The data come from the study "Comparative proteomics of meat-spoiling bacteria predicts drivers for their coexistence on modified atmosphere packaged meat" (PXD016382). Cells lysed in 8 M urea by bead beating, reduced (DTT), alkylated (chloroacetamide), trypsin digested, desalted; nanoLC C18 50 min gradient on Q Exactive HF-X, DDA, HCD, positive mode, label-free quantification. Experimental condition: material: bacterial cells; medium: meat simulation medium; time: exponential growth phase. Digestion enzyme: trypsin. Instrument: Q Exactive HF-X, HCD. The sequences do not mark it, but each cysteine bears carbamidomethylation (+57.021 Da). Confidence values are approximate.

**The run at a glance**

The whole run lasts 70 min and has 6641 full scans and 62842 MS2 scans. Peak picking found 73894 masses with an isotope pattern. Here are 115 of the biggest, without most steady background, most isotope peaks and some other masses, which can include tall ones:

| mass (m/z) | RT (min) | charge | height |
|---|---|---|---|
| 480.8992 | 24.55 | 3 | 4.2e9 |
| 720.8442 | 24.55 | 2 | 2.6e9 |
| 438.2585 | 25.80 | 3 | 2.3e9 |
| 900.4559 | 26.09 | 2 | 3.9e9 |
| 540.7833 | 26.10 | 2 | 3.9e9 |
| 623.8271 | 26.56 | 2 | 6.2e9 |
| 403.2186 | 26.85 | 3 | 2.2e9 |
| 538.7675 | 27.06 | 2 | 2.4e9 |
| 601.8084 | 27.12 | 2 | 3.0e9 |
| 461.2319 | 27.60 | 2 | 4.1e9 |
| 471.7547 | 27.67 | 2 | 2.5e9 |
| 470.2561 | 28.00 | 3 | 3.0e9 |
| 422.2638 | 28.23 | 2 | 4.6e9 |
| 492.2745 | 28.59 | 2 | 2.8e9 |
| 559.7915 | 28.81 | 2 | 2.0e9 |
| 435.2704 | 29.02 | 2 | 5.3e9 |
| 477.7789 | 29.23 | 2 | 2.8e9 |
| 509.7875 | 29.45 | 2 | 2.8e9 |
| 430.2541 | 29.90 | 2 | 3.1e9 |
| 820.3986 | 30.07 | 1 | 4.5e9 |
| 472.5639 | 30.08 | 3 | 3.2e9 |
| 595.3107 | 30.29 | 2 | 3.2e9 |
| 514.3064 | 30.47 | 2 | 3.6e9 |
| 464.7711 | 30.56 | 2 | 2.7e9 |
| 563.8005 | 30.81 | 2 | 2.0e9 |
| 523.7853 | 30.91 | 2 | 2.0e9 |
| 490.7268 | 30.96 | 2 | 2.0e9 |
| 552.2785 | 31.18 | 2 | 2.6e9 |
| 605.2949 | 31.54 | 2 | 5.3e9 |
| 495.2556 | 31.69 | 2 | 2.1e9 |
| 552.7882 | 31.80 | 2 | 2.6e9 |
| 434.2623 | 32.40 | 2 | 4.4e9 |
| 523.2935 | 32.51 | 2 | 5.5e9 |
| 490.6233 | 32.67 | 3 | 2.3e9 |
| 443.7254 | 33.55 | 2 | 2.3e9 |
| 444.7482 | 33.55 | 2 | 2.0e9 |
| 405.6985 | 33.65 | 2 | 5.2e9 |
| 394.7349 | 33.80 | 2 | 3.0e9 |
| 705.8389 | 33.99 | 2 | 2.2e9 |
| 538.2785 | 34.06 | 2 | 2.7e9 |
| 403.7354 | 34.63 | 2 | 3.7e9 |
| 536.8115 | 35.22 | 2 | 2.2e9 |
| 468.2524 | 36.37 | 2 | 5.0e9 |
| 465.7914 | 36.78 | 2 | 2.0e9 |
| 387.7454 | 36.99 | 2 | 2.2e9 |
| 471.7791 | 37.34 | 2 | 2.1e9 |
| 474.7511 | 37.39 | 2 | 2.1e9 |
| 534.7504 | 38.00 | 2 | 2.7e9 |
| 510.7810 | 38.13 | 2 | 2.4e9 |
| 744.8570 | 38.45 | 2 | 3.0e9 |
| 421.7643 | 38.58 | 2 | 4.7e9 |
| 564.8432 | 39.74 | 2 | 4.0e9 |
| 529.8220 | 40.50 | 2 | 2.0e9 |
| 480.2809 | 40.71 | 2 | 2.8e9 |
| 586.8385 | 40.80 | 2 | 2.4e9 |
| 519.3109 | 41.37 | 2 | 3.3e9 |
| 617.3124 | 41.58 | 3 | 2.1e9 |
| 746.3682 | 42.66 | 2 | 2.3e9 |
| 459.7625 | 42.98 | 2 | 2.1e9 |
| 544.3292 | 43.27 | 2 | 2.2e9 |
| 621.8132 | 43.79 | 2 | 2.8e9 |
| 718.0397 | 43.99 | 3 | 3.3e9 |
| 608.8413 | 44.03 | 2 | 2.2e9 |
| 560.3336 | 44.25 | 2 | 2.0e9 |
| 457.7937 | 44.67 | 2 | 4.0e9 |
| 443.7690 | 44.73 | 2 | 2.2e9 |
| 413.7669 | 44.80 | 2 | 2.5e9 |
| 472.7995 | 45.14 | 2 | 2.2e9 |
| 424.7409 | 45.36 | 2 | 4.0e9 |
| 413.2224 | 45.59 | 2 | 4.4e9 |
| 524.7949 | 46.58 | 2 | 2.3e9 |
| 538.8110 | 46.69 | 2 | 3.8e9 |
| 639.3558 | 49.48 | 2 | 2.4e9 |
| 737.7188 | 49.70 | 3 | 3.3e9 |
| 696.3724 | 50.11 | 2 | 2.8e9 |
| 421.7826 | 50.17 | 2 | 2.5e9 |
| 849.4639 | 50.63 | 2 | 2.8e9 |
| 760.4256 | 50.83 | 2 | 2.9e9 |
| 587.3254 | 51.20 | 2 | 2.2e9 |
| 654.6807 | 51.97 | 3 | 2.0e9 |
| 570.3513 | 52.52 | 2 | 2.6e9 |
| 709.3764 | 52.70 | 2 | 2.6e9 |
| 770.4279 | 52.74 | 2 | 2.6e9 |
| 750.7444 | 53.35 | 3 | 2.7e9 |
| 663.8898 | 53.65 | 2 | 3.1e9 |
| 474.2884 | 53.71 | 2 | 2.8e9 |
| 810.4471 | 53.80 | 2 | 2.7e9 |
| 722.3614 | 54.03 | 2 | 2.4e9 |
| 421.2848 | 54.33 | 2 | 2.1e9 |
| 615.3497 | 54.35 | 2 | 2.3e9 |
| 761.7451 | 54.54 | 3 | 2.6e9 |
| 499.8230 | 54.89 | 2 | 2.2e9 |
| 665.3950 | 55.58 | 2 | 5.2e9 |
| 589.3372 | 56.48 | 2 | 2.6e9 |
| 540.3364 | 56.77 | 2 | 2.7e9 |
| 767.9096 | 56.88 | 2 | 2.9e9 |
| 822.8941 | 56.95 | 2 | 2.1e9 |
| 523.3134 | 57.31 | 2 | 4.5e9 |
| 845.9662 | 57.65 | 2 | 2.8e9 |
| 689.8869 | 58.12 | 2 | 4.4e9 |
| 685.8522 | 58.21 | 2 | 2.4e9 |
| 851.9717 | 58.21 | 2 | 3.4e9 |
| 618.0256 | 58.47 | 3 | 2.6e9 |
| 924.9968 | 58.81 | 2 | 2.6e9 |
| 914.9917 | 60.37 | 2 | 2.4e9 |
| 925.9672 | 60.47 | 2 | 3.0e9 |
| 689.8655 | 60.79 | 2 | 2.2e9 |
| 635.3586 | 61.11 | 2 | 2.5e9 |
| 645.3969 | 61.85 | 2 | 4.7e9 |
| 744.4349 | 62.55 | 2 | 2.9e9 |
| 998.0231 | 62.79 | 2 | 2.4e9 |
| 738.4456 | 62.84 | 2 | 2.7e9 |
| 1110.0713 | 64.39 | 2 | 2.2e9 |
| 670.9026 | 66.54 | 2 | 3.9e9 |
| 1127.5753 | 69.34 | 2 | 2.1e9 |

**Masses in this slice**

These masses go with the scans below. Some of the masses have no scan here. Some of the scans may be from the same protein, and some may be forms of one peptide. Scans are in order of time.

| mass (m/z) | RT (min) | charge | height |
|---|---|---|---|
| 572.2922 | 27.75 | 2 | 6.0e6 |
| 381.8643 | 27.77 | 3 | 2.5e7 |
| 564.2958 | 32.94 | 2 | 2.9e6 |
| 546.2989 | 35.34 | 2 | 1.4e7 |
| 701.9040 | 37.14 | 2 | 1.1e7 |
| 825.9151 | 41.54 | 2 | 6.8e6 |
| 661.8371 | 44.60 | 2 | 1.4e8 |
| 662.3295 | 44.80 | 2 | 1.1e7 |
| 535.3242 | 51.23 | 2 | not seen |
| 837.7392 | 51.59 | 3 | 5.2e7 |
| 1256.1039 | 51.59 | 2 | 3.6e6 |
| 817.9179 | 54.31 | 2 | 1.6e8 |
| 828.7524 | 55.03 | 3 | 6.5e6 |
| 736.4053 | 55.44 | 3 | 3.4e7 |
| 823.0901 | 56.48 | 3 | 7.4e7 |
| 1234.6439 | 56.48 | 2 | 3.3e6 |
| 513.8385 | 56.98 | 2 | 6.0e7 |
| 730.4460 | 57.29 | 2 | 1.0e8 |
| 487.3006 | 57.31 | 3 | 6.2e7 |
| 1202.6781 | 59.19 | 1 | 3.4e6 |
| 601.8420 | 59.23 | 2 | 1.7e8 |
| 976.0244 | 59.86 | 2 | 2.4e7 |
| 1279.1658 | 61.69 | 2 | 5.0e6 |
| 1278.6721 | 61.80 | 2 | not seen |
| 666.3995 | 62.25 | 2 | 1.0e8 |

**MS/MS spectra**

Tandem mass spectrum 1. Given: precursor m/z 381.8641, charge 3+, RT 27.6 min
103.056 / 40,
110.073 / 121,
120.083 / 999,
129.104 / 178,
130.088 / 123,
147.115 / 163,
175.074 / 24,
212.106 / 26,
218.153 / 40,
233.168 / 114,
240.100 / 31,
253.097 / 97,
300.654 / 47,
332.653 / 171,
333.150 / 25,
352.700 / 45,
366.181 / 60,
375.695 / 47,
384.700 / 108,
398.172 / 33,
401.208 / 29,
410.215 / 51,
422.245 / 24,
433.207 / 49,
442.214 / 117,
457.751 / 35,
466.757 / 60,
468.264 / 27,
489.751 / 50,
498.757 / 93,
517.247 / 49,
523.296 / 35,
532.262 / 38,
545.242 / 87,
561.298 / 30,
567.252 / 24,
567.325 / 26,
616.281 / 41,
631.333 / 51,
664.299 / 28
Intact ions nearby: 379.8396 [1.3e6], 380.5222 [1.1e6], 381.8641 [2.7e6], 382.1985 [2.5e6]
Best hit: FLDHVM(ox)THK (prob. 99%)
Ion assignments: 110.073 -> immonium H; 120.083 -> immonium F; 129.104 -> y(1)-H2O; 130.088 -> y(1)-NH3; 147.115 -> y(1); 233.168 -> a(2); 253.097 -> int(DH); 352.700 -> y(6)-CH4SO 2+; 366.181 -> int(LDH); 375.695 -> y(6)-H2O 2+; 384.700 -> y(6) 2+; 410.215 -> y(7)-CH4SO 2+; 433.207 -> y(7)-H2O 2+; 442.214 -> y(7) 2+; 466.757 -> y(8)-CH4SO 2+; 468.264 -> y(4)-CH4SO; 489.751 -> y(8)-H2O 2+; 498.757 -> y(8) 2+; 532.262 -> y(4); 631.333 -> y(5)

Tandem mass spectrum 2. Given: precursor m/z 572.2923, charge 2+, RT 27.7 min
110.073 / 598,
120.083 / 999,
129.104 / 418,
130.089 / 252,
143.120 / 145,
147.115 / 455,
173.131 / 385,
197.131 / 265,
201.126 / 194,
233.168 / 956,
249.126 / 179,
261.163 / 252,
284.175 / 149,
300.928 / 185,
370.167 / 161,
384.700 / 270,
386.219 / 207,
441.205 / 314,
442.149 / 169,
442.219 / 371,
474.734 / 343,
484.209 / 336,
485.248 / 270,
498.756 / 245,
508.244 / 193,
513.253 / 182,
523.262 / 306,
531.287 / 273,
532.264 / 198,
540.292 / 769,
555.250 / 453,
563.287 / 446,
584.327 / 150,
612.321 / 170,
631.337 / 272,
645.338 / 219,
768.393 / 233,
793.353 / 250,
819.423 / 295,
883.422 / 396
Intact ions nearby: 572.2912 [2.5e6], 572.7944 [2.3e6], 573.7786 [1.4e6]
Same neutral mass as scan 1, in a different charge state and at about the same time. Recurring here: that scan's y(1), y(4), y(5), y(6) 2+, y(7) 2+ and y(8) 2+.
Best hit: FLDHVM(ox)THK (prob. 99%)
Ion assignments: 110.073 -> immonium H; 120.083 -> immonium F; 129.104 -> y(1)-H2O; 130.089 -> y(1)-NH3; 147.115 -> y(1); 233.168 -> a(2); 261.163 -> b(2); 284.175 -> y(2); 384.700 -> y(6) 2+; 442.219 -> y(7) 2+; 498.756 -> y(8) 2+; 513.253 -> b(4); 532.264 -> y(4); 540.292 -> precursor-CH4SO 2+; 563.287 -> precursor-H2O 2+; 584.327 -> a(5); 612.321 -> b(5); 631.337 -> y(5); 768.393 -> y(6); 819.423 -> y(7)-CH4SO; 883.422 -> y(7)

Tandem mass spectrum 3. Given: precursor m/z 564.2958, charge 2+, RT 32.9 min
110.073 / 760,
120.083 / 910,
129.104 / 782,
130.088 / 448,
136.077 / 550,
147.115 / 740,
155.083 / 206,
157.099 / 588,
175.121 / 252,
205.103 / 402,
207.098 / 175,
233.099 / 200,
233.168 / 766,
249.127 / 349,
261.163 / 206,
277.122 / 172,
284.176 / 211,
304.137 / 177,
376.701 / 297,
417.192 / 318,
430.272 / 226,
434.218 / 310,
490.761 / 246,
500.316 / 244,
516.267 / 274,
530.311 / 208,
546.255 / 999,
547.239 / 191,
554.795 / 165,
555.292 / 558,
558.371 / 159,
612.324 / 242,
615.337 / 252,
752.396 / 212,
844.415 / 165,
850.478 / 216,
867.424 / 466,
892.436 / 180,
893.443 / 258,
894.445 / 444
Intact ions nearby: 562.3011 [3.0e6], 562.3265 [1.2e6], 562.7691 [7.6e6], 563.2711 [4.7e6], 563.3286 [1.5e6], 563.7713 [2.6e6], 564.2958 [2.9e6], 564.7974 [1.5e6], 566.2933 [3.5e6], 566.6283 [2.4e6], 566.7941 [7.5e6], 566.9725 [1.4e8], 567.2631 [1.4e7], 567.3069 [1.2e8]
Compared with scan 2, the neutral mass is about 15.99 Da lighter. Shared peaks include scan 2's b(2), b(5), y(1) and y(2). Moved by the same mass, divided by the ion's charge: scan 2's y(4) to 516.267, y(5) to 615.337, y(6) to 752.396, y(6) 2+ to 376.701, y(7) to 867.424.
Best hit: FLDHVMTHK (prob. 99%)
Ion assignments: 110.073 -> immonium H; 120.083 -> immonium F; 129.104 -> y(1)-H2O; 130.088 -> y(1)-NH3; 147.115 -> y(1); 205.103 -> int(MT-CO); 233.099 -> int(MT); 233.168 -> a(2); 261.163 -> b(2); 284.176 -> y(2); 376.701 -> y(6) 2+; 434.218 -> y(7) 2+; 490.761 -> y(8) 2+; 516.267 -> y(4); 555.292 -> precursor-H2O 2+; 612.324 -> b(5); 615.337 -> y(5); 752.396 -> y(6); 844.415 -> b(7); 867.424 -> y(7)

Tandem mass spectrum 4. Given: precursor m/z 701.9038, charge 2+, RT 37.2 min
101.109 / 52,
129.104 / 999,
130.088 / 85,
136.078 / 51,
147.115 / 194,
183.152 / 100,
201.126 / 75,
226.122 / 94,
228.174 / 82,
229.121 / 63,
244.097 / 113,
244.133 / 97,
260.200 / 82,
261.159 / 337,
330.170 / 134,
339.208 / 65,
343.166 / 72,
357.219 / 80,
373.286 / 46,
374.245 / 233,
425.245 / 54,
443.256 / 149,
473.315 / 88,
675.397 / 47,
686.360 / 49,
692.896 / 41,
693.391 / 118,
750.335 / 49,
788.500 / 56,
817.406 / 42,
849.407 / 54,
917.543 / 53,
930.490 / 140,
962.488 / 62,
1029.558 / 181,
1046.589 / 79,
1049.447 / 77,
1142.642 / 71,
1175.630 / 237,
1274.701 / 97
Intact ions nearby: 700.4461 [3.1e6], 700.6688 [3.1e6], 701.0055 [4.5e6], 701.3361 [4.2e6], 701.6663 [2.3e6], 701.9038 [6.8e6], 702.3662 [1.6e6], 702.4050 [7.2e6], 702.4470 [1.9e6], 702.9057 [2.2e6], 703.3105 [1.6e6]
Best hit: KVEEETTLVLNK (prob. 99%)
Ion assignments: 101.109 -> a(1); 129.104 -> y(1)-H2O; 130.088 -> y(1)-NH3; 147.115 -> y(1); 201.126 -> int(VE-CO); 228.174 -> b(2); 229.121 -> int(VE); 244.133 -> y(2)-NH3; 261.159 -> y(2); 339.208 -> b(3)-H2O; 357.219 -> b(3); 374.245 -> y(3); 473.315 -> y(4); 692.896 -> precursor-H2O 2+; 693.391 -> precursor-NH3 2+; 788.500 -> y(7); 817.406 -> b(7); 917.543 -> y(8); 930.490 -> b(8); 1029.558 -> b(9); 1046.589 -> y(9); 1142.642 -> b(10); 1175.630 -> y(10); 1274.701 -> y(11)

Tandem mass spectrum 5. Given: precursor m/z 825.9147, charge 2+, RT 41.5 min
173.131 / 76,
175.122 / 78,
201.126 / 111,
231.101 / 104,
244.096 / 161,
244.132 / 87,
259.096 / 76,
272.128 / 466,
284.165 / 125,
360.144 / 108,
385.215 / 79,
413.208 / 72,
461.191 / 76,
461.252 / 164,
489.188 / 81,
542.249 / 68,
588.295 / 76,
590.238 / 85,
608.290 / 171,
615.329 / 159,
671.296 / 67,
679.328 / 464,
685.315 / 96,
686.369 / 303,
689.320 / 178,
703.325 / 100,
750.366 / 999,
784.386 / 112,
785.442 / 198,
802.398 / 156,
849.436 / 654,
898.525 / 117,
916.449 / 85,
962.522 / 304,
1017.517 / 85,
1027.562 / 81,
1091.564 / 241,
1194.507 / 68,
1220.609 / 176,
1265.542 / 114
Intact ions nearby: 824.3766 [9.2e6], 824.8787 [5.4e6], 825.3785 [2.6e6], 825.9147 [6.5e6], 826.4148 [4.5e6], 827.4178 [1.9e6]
Best hit: VTTEEELVAAM(ox)SQAR (prob. 99%)
Ion assignments: 173.131 -> a(2); 175.122 -> y(1); 201.126 -> b(2); 231.101 -> int(TE); 259.096 -> int(EE); 284.165 -> b(3)-H2O; 360.144 -> int(TEE); 413.208 -> b(4)-H2O; 461.191 -> int(TTEE); 461.252 -> y(4); 489.188 -> int(TEEE); 542.249 -> b(5)-H2O; 608.290 -> y(5); 615.329 -> y(6)-CH4SO; 671.296 -> b(6)-H2O; 679.328 -> y(6); 686.369 -> y(7)-CH4SO; 750.366 -> y(7); 784.386 -> b(7)-H2O; 785.442 -> y(8)-CH4SO; 802.398 -> b(7); 849.436 -> y(8); 898.525 -> y(9)-CH4SO; 962.522 -> y(9); 1027.562 -> y(10)-CH4SO; 1091.564 -> y(10); 1220.609 -> y(11)

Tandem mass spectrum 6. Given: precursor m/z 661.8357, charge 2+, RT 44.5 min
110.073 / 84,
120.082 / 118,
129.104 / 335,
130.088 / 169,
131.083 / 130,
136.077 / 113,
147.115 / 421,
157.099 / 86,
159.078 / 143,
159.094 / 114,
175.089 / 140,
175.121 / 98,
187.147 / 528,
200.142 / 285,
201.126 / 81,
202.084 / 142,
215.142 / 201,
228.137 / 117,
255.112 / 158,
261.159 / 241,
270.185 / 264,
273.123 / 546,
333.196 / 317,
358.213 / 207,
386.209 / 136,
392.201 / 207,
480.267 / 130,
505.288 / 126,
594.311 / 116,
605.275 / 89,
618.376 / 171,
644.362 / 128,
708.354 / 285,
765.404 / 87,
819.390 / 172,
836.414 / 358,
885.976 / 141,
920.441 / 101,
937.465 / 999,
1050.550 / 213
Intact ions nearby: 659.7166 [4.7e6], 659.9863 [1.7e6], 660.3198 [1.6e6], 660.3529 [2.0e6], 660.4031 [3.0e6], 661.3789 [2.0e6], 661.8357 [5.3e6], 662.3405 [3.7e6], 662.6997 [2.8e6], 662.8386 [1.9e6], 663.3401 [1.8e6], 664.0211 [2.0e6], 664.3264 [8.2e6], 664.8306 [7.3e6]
Best hit: ASNLTQNNFWK (prob. 99%)
Ion assignments: 120.082 -> immonium F; 129.104 -> y(1)-H2O; 130.088 -> y(1)-NH3; 131.083 -> a(2); 147.115 -> y(1); 159.078 -> b(2); 159.094 -> immonium W; 187.147 -> int(LT-CO); 200.142 -> int(NL-CO); 202.084 -> int(SN); 215.142 -> int(LT); 228.137 -> int(NL); 255.112 -> b(3)-H2O; 273.123 -> b(3); 333.196 -> y(2); 358.213 -> a(4); 386.209 -> b(4); 480.267 -> y(3); 594.311 -> y(4); 708.354 -> y(5); 819.390 -> y(6)-NH3; 836.414 -> y(6); 920.441 -> y(7)-NH3; 937.465 -> y(7); 1050.550 -> y(8)

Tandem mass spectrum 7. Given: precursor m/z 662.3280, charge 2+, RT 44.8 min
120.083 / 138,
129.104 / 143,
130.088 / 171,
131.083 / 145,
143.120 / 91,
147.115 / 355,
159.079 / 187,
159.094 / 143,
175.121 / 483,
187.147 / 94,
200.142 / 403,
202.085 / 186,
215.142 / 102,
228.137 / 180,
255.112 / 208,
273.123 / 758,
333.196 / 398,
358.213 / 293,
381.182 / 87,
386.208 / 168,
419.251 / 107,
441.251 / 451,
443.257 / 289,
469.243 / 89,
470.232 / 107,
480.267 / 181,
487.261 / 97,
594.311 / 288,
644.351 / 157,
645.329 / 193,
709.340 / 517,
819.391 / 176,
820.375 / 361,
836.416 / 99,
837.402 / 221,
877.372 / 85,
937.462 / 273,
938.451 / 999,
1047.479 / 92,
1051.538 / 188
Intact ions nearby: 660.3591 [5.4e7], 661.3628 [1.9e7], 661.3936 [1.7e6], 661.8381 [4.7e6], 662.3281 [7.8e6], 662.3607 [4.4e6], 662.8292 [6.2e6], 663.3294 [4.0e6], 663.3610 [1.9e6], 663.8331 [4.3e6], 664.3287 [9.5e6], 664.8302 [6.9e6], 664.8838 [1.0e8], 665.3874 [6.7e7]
Against scan 6, the neutral mass is about 0.98 Da heavier. Recurring here: scan 6's b(2), b(3), b(4), y(1), y(2), y(3) and y(4). Shifted by that mass: scan 6's y(5) to 709.340, y(6) to 837.402, y(7) to 938.451, y(8) to 1051.538.
Best hit: ASNLTQN(deam)NFWK (prob. 95%)
Ion assignments: 120.083 -> immonium F; 129.104 -> y(1)-H2O; 130.088 -> y(1)-NH3; 131.083 -> a(2); 147.115 -> y(1); 159.079 -> b(2); 159.094 -> immonium W; 187.147 -> int(LT-CO); 200.142 -> int(NL-CO); 202.085 -> int(SN); 215.142 -> int(LT); 228.137 -> int(NL); 255.112 -> b(3)-H2O; 273.123 -> b(3); 333.196 -> y(2); 358.213 -> a(4); 386.208 -> b(4); 469.243 -> b(5)-H2O; 470.232 -> b(5)-NH3; 480.267 -> y(3); 487.261 -> b(5); 594.311 -> y(4); 709.340 -> y(5); 820.375 -> y(6)-NH3; 837.402 -> y(6); 938.451 -> y(7); 1051.538 -> y(8)

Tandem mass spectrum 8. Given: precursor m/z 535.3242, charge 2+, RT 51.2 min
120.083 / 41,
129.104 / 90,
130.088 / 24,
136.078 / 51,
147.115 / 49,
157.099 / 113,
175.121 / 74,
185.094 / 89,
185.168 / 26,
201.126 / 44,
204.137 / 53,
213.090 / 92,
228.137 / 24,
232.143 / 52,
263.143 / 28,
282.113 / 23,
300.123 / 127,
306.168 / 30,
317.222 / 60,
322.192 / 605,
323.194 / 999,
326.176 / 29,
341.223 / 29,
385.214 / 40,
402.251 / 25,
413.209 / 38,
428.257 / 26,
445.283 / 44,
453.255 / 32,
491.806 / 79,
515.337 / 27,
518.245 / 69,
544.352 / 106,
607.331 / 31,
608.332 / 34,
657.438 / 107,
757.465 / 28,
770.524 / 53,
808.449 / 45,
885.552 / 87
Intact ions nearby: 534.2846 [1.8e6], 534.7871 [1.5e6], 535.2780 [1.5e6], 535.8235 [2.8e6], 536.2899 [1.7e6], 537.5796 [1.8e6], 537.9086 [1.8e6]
Best hit: SPDLLVQLGK (prob. 99%)
Ion assignments: 129.104 -> y(1)-H2O; 130.088 -> y(1)-NH3; 147.115 -> y(1); 157.099 -> a(2); 185.094 -> b(2); 204.137 -> y(2); 282.113 -> b(3)-H2O; 300.123 -> b(3); 317.222 -> y(3); 326.176 -> int(PDL); 341.223 -> int(LVQ); 385.214 -> a(4); 413.209 -> b(4); 428.257 -> y(4)-NH3; 445.283 -> y(4); 491.806 -> y(9) 2+; 544.352 -> y(5); 657.438 -> y(6); 770.524 -> y(7); 885.552 -> y(8)

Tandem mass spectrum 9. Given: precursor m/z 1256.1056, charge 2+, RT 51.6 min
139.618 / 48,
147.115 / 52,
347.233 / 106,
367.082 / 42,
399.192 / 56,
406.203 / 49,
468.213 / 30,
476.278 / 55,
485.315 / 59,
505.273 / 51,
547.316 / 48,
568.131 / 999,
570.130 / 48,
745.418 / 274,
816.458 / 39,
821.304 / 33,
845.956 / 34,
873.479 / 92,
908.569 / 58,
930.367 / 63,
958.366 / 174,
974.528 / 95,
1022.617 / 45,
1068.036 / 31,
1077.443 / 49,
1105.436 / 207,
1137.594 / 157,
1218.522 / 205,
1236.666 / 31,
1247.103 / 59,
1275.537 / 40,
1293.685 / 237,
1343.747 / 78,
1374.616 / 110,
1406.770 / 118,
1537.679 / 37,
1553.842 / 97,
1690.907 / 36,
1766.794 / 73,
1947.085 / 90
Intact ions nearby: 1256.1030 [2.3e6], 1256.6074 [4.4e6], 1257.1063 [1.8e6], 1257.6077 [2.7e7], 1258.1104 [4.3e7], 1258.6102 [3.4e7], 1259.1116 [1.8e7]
Best hit: GGFDEEDAHFIGVYTGAPTAESIK (prob. 99%)
Ion assignments: 147.115 -> y(1); 347.233 -> y(3); 399.192 -> int(PTAE); 476.278 -> y(4); 547.316 -> y(5); 745.418 -> y(7); 816.458 -> y(8); 821.304 -> b(8); 845.956 -> y(16) 2+; 873.479 -> y(9); 930.367 -> a(9); 958.366 -> b(9); 974.528 -> y(10); 1068.036 -> y(20) 2+; 1077.443 -> a(10); 1105.436 -> b(10); 1137.594 -> y(11); 1218.522 -> b(11); 1236.666 -> y(12); 1247.103 -> precursor-H2O 2+; 1275.537 -> b(12); 1293.685 -> y(13); 1374.616 -> b(13); 1406.770 -> y(14); 1537.679 -> b(14); 1553.842 -> y(15); 1690.907 -> y(16); 1766.794 -> b(17)

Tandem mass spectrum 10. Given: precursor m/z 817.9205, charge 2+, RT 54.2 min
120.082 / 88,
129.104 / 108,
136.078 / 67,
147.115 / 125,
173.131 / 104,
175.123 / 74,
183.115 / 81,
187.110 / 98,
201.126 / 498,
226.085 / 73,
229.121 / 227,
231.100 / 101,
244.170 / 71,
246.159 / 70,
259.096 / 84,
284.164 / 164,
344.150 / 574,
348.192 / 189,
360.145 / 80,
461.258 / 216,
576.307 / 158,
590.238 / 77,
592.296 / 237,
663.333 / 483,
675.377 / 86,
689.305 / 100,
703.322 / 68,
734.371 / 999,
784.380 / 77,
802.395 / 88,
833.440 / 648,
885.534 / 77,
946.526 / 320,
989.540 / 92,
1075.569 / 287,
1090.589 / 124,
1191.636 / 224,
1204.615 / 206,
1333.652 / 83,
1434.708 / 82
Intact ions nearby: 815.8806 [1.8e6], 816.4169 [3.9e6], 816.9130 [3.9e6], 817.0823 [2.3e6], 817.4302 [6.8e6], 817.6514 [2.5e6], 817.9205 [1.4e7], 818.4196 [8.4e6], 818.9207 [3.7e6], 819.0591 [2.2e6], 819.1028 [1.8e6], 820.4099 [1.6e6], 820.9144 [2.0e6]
Against scan 5, this peptide measures about 15.99 Da lighter. The peaks in common include scan 5's b(2), b(7) and y(1). Moved by the same mass: that scan's y(5) to 592.296, y(6) to 663.333, y(7) to 734.371, y(8) to 833.440, y(9) to 946.526.
Best hit: VTTEEELVAAMSQAR (prob. 99%)
Ion assignments: 173.131 -> a(2); 175.123 -> y(1); 183.115 -> b(2)-H2O; 201.126 -> b(2); 231.100 -> int(TE); 246.159 -> y(2); 259.096 -> int(EE); 284.164 -> b(3)-H2O; 360.145 -> int(TEE); 592.296 -> y(5); 663.333 -> y(6); 689.305 -> b(6); 734.371 -> y(7); 784.380 -> b(7)-H2O; 802.395 -> b(7); 833.440 -> y(8); 946.526 -> y(9); 1075.569 -> y(10); 1204.615 -> y(11); 1333.652 -> y(12); 1434.708 -> y(13)
Likely also present: DIDVTTSNLVDISNK [z=2] - 147.115 -> y(1); 229.121 -> b(2); 344.150 -> b(3); 348.192 -> y(3); 576.307 -> y(5); 675.377 -> y(6); 989.540 -> y(9); 1090.589 -> y(10); 1191.636 -> y(11)

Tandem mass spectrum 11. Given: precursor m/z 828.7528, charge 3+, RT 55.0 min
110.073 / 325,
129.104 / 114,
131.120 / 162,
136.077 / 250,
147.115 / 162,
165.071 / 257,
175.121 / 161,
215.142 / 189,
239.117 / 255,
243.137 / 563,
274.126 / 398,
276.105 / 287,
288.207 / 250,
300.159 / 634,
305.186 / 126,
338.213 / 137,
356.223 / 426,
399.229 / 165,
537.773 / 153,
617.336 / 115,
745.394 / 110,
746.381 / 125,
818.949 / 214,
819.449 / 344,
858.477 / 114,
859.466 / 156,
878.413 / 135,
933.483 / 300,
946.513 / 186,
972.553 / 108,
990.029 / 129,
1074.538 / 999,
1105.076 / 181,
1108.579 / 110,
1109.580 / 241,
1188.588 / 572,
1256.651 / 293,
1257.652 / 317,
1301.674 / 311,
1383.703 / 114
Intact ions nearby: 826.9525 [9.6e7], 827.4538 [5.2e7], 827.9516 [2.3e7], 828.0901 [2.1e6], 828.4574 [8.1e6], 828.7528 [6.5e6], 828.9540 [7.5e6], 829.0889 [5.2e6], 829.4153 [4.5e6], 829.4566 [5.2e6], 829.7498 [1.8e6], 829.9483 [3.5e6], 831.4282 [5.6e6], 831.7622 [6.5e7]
Best hit: M(ox)QTEIN(deam)GAIAHLTADNALAEIDR (prob. 65%); or something unlisted (prob. 35%)
Ion assignments: 110.073 -> immonium H; 175.121 -> y(1); 276.105 -> b(2); 746.381 -> y(14)-H2O 2+; 933.483 -> y(18) 2+; 990.029 -> y(19) 2+; 1105.076 -> y(21) 2+; 1188.588 -> y(11); 1301.674 -> y(12)

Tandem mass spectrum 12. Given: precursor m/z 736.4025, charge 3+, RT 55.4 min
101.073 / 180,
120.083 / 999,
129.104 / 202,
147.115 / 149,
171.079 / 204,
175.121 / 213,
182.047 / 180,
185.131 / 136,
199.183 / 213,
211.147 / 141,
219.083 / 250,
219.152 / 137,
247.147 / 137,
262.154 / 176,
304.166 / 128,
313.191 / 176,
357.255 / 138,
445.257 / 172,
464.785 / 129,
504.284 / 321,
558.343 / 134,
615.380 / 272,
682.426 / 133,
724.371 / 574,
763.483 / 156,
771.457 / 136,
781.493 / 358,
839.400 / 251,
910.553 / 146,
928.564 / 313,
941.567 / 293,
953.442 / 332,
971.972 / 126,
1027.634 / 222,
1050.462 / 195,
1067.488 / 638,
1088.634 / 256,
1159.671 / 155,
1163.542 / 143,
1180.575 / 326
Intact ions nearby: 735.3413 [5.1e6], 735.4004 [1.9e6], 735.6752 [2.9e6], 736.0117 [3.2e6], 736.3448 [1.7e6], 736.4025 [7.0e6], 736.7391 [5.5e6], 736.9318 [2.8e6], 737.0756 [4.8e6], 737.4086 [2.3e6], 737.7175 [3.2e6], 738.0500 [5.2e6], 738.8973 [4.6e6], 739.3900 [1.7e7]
Best hit: EKLTPIVFVINNDGYTVER (prob. 99%)
Ion assignments: 120.083 -> immonium F; 175.121 -> y(1); 211.147 -> int(PI); 219.152 -> int(VF-CO); 247.147 -> int(VF); 304.166 -> y(2); 464.785 -> b(8) 2+; 504.284 -> y(4); 682.426 -> b(6); 724.371 -> y(6); 763.483 -> b(7)-H2O; 781.493 -> b(7); 839.400 -> y(7); 910.553 -> b(8)-H2O; 928.564 -> b(8); 953.442 -> y(8); 1027.634 -> b(9); 1050.462 -> y(9)-NH3; 1067.488 -> y(9); 1163.542 -> y(10)-NH3; 1180.575 -> y(10)
Likely also present: LAQAFGLNVIGVNR [z=2] - 185.131 -> b(2); 313.191 -> b(3); 445.257 -> y(4); 558.343 -> y(5); 771.457 -> y(7); 941.567 -> y(9); 1088.634 -> y(10); 1159.671 -> y(11)

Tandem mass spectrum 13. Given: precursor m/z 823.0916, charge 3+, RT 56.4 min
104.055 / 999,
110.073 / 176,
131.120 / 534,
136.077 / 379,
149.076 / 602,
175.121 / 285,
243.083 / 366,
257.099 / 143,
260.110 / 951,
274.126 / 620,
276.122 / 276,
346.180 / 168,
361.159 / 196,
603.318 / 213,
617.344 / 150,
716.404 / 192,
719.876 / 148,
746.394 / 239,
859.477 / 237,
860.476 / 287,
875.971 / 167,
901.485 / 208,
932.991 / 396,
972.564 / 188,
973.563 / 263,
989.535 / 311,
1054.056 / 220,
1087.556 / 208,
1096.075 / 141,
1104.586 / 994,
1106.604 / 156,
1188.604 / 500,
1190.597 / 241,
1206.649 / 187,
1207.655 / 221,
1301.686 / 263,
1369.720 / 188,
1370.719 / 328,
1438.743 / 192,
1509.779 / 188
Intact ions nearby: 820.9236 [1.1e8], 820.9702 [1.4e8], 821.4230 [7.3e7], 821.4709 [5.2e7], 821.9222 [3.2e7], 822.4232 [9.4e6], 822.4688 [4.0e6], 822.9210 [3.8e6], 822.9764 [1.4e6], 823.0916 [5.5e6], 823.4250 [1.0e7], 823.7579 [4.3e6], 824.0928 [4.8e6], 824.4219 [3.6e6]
Best hit: MQTEINGAIAHLTADNALAEIDR (prob. 99%)
Ion assignments: 104.055 -> immonium M; 110.073 -> immonium H; 175.121 -> y(1); 243.083 -> b(2)-NH3; 260.110 -> b(2); 361.159 -> b(3); 603.318 -> y(5); 716.404 -> y(6); 719.876 -> y(13) 2+; 746.394 -> y(14)-H2O 2+; 875.971 -> y(17) 2+; 901.485 -> y(8); 932.991 -> y(18) 2+; 989.535 -> y(19) 2+; 1054.056 -> y(20) 2+; 1087.556 -> y(10); 1096.075 -> y(21)-NH3 2+; 1104.586 -> y(21) 2+; 1188.604 -> y(11); 1301.686 -> y(12); 1438.743 -> y(13); 1509.779 -> y(14)

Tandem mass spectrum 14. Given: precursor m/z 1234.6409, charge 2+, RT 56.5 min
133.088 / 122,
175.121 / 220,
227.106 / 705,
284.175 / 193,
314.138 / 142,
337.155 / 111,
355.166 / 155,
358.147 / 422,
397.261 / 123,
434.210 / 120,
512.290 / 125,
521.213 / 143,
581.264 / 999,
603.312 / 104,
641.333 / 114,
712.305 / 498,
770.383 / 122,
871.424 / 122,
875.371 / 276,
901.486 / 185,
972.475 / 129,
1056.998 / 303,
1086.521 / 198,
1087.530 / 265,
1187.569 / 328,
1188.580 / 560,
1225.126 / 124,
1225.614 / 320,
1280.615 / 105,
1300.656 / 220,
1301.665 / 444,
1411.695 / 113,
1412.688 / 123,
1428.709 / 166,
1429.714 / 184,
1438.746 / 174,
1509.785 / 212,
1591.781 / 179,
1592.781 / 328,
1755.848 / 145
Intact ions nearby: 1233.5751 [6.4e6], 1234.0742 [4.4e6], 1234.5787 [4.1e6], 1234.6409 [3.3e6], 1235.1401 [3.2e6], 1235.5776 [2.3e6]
Best hit: MQTEINGAIAHLTADNALAEIDR via the M+1 peak (prob. 85%); or MQTEIN(deam)GAIAHLTADNALAEIDR (prob. 5%)
The 1 Da shift has two readings: isotope or deamidation.
Ion assignments, taking the likeliest candidate: 175.121 -> y(1); 603.312 -> y(5); 901.486 -> y(8); 1087.530 -> y(10); 1188.580 -> y(11); 1225.126 -> precursor-H2O 2+; 1225.614 -> precursor-NH3 2+; 1301.665 -> y(12); 1438.746 -> y(13); 1509.785 -> y(14)

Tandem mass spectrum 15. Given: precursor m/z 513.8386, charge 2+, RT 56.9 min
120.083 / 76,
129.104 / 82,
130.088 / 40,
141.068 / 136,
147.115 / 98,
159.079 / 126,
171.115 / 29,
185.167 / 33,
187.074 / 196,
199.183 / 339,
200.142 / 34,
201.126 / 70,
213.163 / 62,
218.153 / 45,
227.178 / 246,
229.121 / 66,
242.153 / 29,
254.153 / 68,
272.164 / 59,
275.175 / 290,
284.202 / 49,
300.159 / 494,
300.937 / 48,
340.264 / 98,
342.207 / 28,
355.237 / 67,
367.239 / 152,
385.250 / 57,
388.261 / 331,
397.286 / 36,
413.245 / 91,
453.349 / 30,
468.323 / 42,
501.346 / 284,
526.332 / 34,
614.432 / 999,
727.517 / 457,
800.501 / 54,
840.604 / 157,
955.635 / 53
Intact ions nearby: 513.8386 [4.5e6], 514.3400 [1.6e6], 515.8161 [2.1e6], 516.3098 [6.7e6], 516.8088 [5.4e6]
Best hit: ADLILIIGAK (prob. 99%)
Ion assignments: 129.104 -> y(1)-H2O; 130.088 -> y(1)-NH3; 147.115 -> y(1); 159.079 -> a(2); 171.115 -> int(IG); 187.074 -> b(2); 199.183 -> int(LI-CO); 200.142 -> y(2)-H2O; 201.126 -> y(2)-NH3; 218.153 -> y(2); 227.178 -> int(LI); 229.121 -> int(DL); 242.153 -> int(IGA); 272.164 -> a(3); 275.175 -> y(3); 284.202 -> int(IIG); 300.159 -> b(3); 340.264 -> int(LIL); 342.207 -> int(DLI); 355.237 -> int(IIGA); 385.250 -> a(4); 388.261 -> y(4); 397.286 -> int(LIIG); 413.245 -> b(4); 453.349 -> int(LILI); 501.346 -> y(5); 526.332 -> b(5); 614.432 -> y(6); 727.517 -> y(7); 840.604 -> y(8); 955.635 -> y(9)

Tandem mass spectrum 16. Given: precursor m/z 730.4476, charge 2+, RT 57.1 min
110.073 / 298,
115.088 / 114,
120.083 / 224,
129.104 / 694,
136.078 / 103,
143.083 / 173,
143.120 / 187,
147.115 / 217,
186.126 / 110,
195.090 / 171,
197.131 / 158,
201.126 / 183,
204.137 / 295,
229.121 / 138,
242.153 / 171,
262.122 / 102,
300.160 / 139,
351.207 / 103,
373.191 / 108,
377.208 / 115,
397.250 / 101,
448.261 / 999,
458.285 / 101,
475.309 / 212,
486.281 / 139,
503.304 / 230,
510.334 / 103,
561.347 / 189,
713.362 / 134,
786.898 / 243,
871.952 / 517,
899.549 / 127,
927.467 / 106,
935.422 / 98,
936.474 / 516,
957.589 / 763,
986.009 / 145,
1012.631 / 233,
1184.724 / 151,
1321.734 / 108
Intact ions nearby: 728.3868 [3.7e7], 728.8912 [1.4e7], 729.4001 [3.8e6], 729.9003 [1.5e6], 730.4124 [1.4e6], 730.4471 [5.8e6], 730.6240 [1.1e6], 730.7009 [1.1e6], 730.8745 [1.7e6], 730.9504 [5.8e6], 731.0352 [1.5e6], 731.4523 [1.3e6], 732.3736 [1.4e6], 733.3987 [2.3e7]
Best hit: KFNLPVTVLPFGK (prob. 99%)
Ion assignments: 120.083 -> immonium F; 129.104 -> y(1)-H2O; 147.115 -> y(1); 186.126 -> y(2)-H2O; 197.131 -> int(PV); 201.126 -> int(VT); 204.137 -> y(2); 262.122 -> int(FN); 351.207 -> y(3); 373.191 -> b(3)-NH3; 397.250 -> int(PVTV); 448.261 -> y(4); 475.309 -> a(4); 486.281 -> b(4)-NH3; 503.304 -> b(4); 510.334 -> int(PVTVL); 561.347 -> y(5); 899.549 -> b(8); 957.589 -> y(9); 1012.631 -> b(9); 1184.724 -> y(11)

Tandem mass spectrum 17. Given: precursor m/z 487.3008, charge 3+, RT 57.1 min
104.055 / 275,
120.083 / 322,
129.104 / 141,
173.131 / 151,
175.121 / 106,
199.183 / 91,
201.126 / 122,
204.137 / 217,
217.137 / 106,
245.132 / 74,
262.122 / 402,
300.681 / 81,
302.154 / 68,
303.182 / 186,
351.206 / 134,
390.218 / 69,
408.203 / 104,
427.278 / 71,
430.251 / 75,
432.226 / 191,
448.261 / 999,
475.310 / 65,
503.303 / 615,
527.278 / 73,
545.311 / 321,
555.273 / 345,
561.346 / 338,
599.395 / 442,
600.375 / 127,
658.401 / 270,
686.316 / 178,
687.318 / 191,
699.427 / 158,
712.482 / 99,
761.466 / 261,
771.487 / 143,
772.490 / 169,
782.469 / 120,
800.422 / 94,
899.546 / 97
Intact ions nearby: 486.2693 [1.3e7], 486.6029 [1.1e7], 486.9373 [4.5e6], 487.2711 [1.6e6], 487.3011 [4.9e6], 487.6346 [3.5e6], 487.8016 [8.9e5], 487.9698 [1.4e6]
The same neutral mass as scan 16, at another charge and at about the same time. The peaks in common include scan 16's b(4), b(8), y(2), y(3), y(4) and y(5).
Best hit: KFNLPVTVLPFGK (prob. 99%)
Ion assignments: 120.083 -> immonium F; 129.104 -> y(1)-H2O; 173.131 -> int(VT-CO); 201.126 -> int(VT); 204.137 -> y(2); 217.137 -> int(PF-CO); 245.132 -> int(PF); 262.122 -> int(FN); 300.681 -> b(5) 2+; 302.154 -> int(PFG); 351.206 -> y(3); 390.218 -> b(3); 430.251 -> y(4)-H2O; 448.261 -> y(4); 475.310 -> a(4); 503.303 -> b(4); 561.346 -> y(5); 699.427 -> b(6); 761.466 -> y(7); 782.469 -> b(7)-H2O; 899.546 -> b(8)
Likely also present: HGVNFMILLEQR [z=3] - 175.121 -> y(1); 303.182 -> y(2); 408.203 -> b(4); 432.226 -> y(3); 545.311 -> y(4); 555.273 -> b(5); 658.401 -> y(5); 686.316 -> b(6); 771.487 -> y(6)

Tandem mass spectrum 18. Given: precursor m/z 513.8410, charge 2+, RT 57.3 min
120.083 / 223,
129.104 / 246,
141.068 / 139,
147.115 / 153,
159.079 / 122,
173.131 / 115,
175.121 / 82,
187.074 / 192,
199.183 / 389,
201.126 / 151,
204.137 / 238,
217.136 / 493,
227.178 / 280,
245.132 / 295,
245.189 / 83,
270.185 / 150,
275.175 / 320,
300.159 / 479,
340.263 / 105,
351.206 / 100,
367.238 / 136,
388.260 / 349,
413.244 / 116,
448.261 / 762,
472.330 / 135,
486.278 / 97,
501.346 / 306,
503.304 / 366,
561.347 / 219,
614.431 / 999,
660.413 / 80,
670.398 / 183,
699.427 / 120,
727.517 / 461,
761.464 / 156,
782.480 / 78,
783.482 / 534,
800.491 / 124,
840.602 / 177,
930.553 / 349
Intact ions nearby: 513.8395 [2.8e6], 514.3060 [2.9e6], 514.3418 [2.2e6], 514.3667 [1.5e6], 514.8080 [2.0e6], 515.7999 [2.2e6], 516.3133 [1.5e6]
Same precursor as scan 15 and at about the same time. Shared peaks include that scan's b(4), y(1), y(3), y(4), y(5), y(6), y(7) and y(8).
Best hit: ADLILIIGAK (prob. 99%)
Ion assignments: 129.104 -> y(1)-H2O; 147.115 -> y(1); 159.079 -> a(2); 187.074 -> b(2); 201.126 -> y(2)-NH3; 275.175 -> y(3); 300.159 -> b(3); 340.263 -> int(LIL); 388.260 -> y(4); 413.244 -> b(4); 501.346 -> y(5); 614.431 -> y(6); 727.517 -> y(7); 840.602 -> y(8)

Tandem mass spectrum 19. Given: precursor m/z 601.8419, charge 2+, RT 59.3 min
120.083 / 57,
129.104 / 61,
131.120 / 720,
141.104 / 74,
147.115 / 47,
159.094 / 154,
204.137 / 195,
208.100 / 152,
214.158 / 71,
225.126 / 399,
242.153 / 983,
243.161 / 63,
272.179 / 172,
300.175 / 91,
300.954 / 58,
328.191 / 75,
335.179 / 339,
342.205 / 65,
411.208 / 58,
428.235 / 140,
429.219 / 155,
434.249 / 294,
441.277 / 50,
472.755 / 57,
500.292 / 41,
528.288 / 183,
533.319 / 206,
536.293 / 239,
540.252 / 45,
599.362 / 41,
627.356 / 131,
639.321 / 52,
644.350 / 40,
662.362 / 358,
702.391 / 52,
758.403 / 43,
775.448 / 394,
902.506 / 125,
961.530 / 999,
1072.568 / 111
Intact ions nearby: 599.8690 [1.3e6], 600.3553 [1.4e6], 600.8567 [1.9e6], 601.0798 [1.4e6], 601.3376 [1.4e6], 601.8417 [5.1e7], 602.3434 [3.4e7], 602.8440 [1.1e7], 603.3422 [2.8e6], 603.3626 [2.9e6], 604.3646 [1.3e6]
Best hit: LQWIEVVMGK (prob. 99%)
Ion assignments: 129.104 -> y(1)-H2O; 147.115 -> y(1); 159.094 -> immonium W; 204.137 -> y(2); 214.158 -> a(2); 225.126 -> b(2)-NH3; 242.153 -> b(2); 272.179 -> int(WI-CO); 300.175 -> int(WI); 328.191 -> int(EVV); 335.179 -> y(3); 342.205 -> int(IEV); 411.208 -> b(3)-NH3; 428.235 -> b(3); 429.219 -> int(WIE); 434.249 -> y(4); 441.277 -> int(IEVV); 472.755 -> y(8)-NH3 2+; 528.288 -> int(WIEV); 533.319 -> y(5); 536.293 -> y(9)-H2O 2+; 644.350 -> y(6)-H2O; 662.362 -> y(6); 775.448 -> y(7); 961.530 -> y(8); 1072.568 -> y(9)-NH3

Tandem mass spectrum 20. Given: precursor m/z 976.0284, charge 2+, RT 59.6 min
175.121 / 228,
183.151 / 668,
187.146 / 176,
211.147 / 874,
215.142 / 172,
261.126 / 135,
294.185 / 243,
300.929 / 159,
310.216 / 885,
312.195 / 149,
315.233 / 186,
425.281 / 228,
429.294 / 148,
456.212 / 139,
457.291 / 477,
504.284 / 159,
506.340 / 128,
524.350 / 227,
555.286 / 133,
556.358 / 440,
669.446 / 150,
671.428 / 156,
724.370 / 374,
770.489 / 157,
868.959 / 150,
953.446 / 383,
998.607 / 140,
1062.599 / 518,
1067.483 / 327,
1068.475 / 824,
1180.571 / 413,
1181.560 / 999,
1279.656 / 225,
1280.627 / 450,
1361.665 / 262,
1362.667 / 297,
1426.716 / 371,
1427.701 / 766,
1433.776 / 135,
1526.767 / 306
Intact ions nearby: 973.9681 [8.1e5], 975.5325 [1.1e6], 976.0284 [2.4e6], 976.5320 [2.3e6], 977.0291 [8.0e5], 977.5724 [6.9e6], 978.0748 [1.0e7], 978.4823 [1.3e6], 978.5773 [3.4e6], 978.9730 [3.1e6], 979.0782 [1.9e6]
Compared with scan 12, the neutral mass is about 256.14 Da lighter. Recurring here: scan 12's y(1), y(4), y(6) and y(8).
Best hit: LTPIVFVIN(deam)NDGYTVER (prob. 99%)
Ion assignments: 175.121 -> y(1); 183.151 -> int(PI-CO); 187.146 -> a(2); 211.147 -> int(PI); 215.142 -> b(2); 294.185 -> b(3)-H2O; 310.216 -> int(PIV); 312.195 -> b(3); 425.281 -> b(4); 504.284 -> y(4); 506.340 -> b(5)-H2O; 524.350 -> b(5); 556.358 -> int(PIVFV); 669.446 -> int(PIVFVI); 671.428 -> b(6); 724.370 -> y(6); 770.489 -> b(7); 868.959 -> y(15) 2+; 953.446 -> y(8); 998.607 -> b(9); 1068.475 -> y(9); 1181.560 -> y(10); 1280.627 -> y(11); 1427.701 -> y(12); 1526.767 -> y(13)

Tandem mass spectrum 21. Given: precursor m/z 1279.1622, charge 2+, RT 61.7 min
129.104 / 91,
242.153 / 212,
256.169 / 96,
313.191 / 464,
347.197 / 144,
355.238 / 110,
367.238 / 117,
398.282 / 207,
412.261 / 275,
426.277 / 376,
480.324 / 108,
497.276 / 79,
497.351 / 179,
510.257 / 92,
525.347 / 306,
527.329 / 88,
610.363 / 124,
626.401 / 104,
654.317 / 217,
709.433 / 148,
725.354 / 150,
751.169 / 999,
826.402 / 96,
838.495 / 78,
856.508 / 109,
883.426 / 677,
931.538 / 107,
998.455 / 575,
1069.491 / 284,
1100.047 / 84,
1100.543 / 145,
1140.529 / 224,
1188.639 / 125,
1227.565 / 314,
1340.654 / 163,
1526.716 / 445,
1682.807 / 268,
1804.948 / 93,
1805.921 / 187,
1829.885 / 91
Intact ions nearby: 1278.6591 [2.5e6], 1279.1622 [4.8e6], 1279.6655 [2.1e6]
Best hit: GIAALVTTFGVGELSAAN(deam)GTAGSYAEK via the M+1 peak (prob. 90%)
Ion assignments: 129.104 -> y(1)-H2O; 242.153 -> b(3); 256.169 -> int(IAA); 313.191 -> b(4); 347.197 -> y(3); 355.238 -> int(AALV); 398.282 -> a(5); 426.277 -> b(5); 497.351 -> a(6); 510.257 -> y(4); 525.347 -> b(6); 626.401 -> b(7); 654.317 -> y(6); 709.433 -> b(8)-H2O; 725.354 -> y(7); 826.402 -> y(8); 856.508 -> b(9)-H2O; 883.426 -> y(9); 931.538 -> b(10); 998.455 -> y(10); 1069.491 -> y(11); 1140.529 -> y(12); 1227.565 -> y(13); 1340.654 -> y(14); 1526.716 -> y(16); 1682.807 -> y(18); 1829.885 -> y(19)

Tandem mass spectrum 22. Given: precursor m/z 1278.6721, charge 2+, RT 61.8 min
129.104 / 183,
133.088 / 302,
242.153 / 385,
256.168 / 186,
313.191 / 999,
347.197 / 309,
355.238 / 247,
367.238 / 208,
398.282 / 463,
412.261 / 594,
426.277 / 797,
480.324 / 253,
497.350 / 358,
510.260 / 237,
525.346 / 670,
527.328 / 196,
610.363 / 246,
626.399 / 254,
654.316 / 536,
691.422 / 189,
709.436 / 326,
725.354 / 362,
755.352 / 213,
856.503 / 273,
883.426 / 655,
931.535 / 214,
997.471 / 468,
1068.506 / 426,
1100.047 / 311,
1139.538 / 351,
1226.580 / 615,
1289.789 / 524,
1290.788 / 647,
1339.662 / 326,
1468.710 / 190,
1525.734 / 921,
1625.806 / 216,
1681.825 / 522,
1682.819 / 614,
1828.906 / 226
Best hit: GIAALVTTFGVGELSAANGTAGSYAEK via the M+1 peak (prob. 99%)
Ion assignments: 129.104 -> y(1)-H2O; 242.153 -> b(3); 256.168 -> int(IAA); 313.191 -> b(4); 347.197 -> y(3); 355.238 -> int(AALV); 398.282 -> a(5); 426.277 -> b(5); 497.350 -> a(6); 510.260 -> y(4); 525.346 -> b(6); 626.399 -> b(7); 654.316 -> y(6); 709.436 -> b(8)-H2O; 725.354 -> y(7); 856.503 -> b(9)-H2O; 883.426 -> y(9); 931.535 -> b(10); 997.471 -> y(10); 1068.506 -> y(11); 1139.538 -> y(12); 1226.580 -> y(13); 1339.662 -> y(14); 1468.710 -> y(15); 1525.734 -> y(16); 1681.825 -> y(18); 1682.819 -> y(18) 13C; 1828.906 -> y(19)

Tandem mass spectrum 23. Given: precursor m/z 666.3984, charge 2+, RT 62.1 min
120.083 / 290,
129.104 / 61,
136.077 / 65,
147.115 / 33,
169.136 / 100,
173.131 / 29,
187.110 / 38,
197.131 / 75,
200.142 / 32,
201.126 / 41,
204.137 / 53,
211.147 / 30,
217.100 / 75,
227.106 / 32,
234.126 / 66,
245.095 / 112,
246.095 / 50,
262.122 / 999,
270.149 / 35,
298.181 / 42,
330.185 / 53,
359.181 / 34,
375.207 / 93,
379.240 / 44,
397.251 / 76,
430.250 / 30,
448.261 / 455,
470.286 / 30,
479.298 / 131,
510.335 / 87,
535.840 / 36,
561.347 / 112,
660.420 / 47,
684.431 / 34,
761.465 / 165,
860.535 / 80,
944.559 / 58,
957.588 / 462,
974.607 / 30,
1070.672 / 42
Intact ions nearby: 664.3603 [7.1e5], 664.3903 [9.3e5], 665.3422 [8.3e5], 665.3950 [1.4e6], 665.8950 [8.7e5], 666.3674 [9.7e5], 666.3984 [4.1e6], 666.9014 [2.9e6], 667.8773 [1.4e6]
Relative to scan 17, the neutral mass is about 128.10 Da lighter. The peaks in common include scan 17's y(2), y(4), y(5) and y(7). Moved by the same mass: scan 17's b(3) to 262.122 (b(2) here), b(4) to 375.207 (b(3) here).
Best hit: FNLPVTVLPFGK (prob. 99%)
Ion assignments: 120.083 -> immonium F; 129.104 -> y(1)-H2O; 147.115 -> y(1); 169.136 -> int(PV-CO); 173.131 -> int(VT-CO); 187.110 -> y(2)-NH3; 197.131 -> int(PV); 201.126 -> int(VT); 204.137 -> y(2); 211.147 -> int(LP); 234.126 -> a(2); 245.095 -> b(2)-NH3; 262.122 -> b(2); 298.181 -> int(PVT); 375.207 -> b(3); 397.251 -> int(PVTV); 430.250 -> y(4)-H2O; 448.261 -> y(4); 479.298 -> y(9) 2+; 510.335 -> int(PVTVL); 535.840 -> y(10) 2+; 561.347 -> y(5); 660.420 -> y(6); 761.465 -> y(7); 860.535 -> y(8); 957.588 -> y(9); 1070.672 -> y(10)

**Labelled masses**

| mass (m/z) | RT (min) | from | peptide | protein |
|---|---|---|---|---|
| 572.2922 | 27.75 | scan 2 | FLDHVM(ox)THK | Alpha-keto-acid decarboxylase (A0AAW9JPW6) |
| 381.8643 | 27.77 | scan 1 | FLDHVM(ox)THK | Alpha-keto-acid decarboxylase (A0AAW9JPW6) |
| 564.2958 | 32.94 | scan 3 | FLDHVMTHK | Alpha-keto-acid decarboxylase (A0AAW9JPW6) |
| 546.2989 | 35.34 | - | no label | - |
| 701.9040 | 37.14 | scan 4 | KVEEETTLVLNK | Alpha-keto-acid decarboxylase (A0AAW9JPW6) |
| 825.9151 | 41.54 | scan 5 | VTTEEELVAAM(ox)SQAR | Alpha-keto-acid decarboxylase (A0AAW9JPW6) |
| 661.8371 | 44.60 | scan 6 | ASNLTQNNFWK | Alpha-keto-acid decarboxylase (A0AAW9JPW6) |
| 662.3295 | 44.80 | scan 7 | ASNLTQN(deam)NFWK | Alpha-keto-acid decarboxylase (A0AAW9JPW6) |
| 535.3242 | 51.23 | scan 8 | SPDLLVQLGK | Alpha-keto-acid decarboxylase (A0AAW9JPW6) |
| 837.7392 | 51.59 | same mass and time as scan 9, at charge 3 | GGFDEEDAHFIGVYTGAPTAESIK | Alpha-keto-acid decarboxylase (A0AAW9JPW6) |
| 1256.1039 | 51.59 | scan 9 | GGFDEEDAHFIGVYTGAPTAESIK | Alpha-keto-acid decarboxylase (A0AAW9JPW6) |
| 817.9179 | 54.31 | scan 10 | VTTEEELVAAMSQAR | Alpha-keto-acid decarboxylase (A0AAW9JPW6) |
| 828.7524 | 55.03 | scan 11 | M(ox)QTEIN(deam)GAIAHLTADNALAEIDR (uncertain) | Alpha-keto-acid decarboxylase (A0AAW9JPW6), if the peptide is right |
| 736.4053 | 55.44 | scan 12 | EKLTPIVFVINNDGYTVER | Alpha-keto-acid decarboxylase (A0AAW9JPW6) |
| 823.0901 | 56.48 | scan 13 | MQTEINGAIAHLTADNALAEIDR | Alpha-keto-acid decarboxylase (A0AAW9JPW6) |
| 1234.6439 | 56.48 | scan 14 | MQTEINGAIAHLTADNALAEIDR via the M+1 peak | Alpha-keto-acid decarboxylase (A0AAW9JPW6) |
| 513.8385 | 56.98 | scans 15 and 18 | ADLILIIGAK | Alpha-keto-acid decarboxylase (A0AAW9JPW6) |
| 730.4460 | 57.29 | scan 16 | KFNLPVTVLPFGK | Alpha-keto-acid decarboxylase (A0AAW9JPW6) |
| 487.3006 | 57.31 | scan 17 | KFNLPVTVLPFGK | Alpha-keto-acid decarboxylase (A0AAW9JPW6) |
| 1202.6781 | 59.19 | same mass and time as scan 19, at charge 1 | LQWIEVVMGK | Alpha-keto-acid decarboxylase (A0AAW9JPW6) |
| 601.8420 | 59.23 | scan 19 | LQWIEVVMGK | Alpha-keto-acid decarboxylase (A0AAW9JPW6) |
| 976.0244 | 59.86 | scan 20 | LTPIVFVIN(deam)NDGYTVER | Alpha-keto-acid decarboxylase (A0AAW9JPW6) |
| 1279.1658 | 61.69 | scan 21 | GIAALVTTFGVGELSAAN(deam)GTAGSYAEK via the M+1 peak | Alpha-keto-acid decarboxylase (A0AAW9JPW6) |
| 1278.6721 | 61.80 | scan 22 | GIAALVTTFGVGELSAANGTAGSYAEK via the M+1 peak | Alpha-keto-acid decarboxylase (A0AAW9JPW6) |
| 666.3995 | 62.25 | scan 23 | FNLPVTVLPFGK | Alpha-keto-acid decarboxylase (A0AAW9JPW6) |

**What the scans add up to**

- Scans 1, 2, 3, 4, 5, 6, 7, 8, 9, 10, 12, 13, 14, 15, 16, 17, 18, 19, 20, 21, 22 and 23: 14 peptides of Alpha-keto-acid decarboxylase (RAK27_02495, A0AAW9JPW6). These scans cover residues 31-39, 64-90, 126-148, 186-197, 231-267, 273-282, 352-362, 446-464, 500-514, 520-529 and 532-541 of its 548 residues. Scan 11 may belong here too.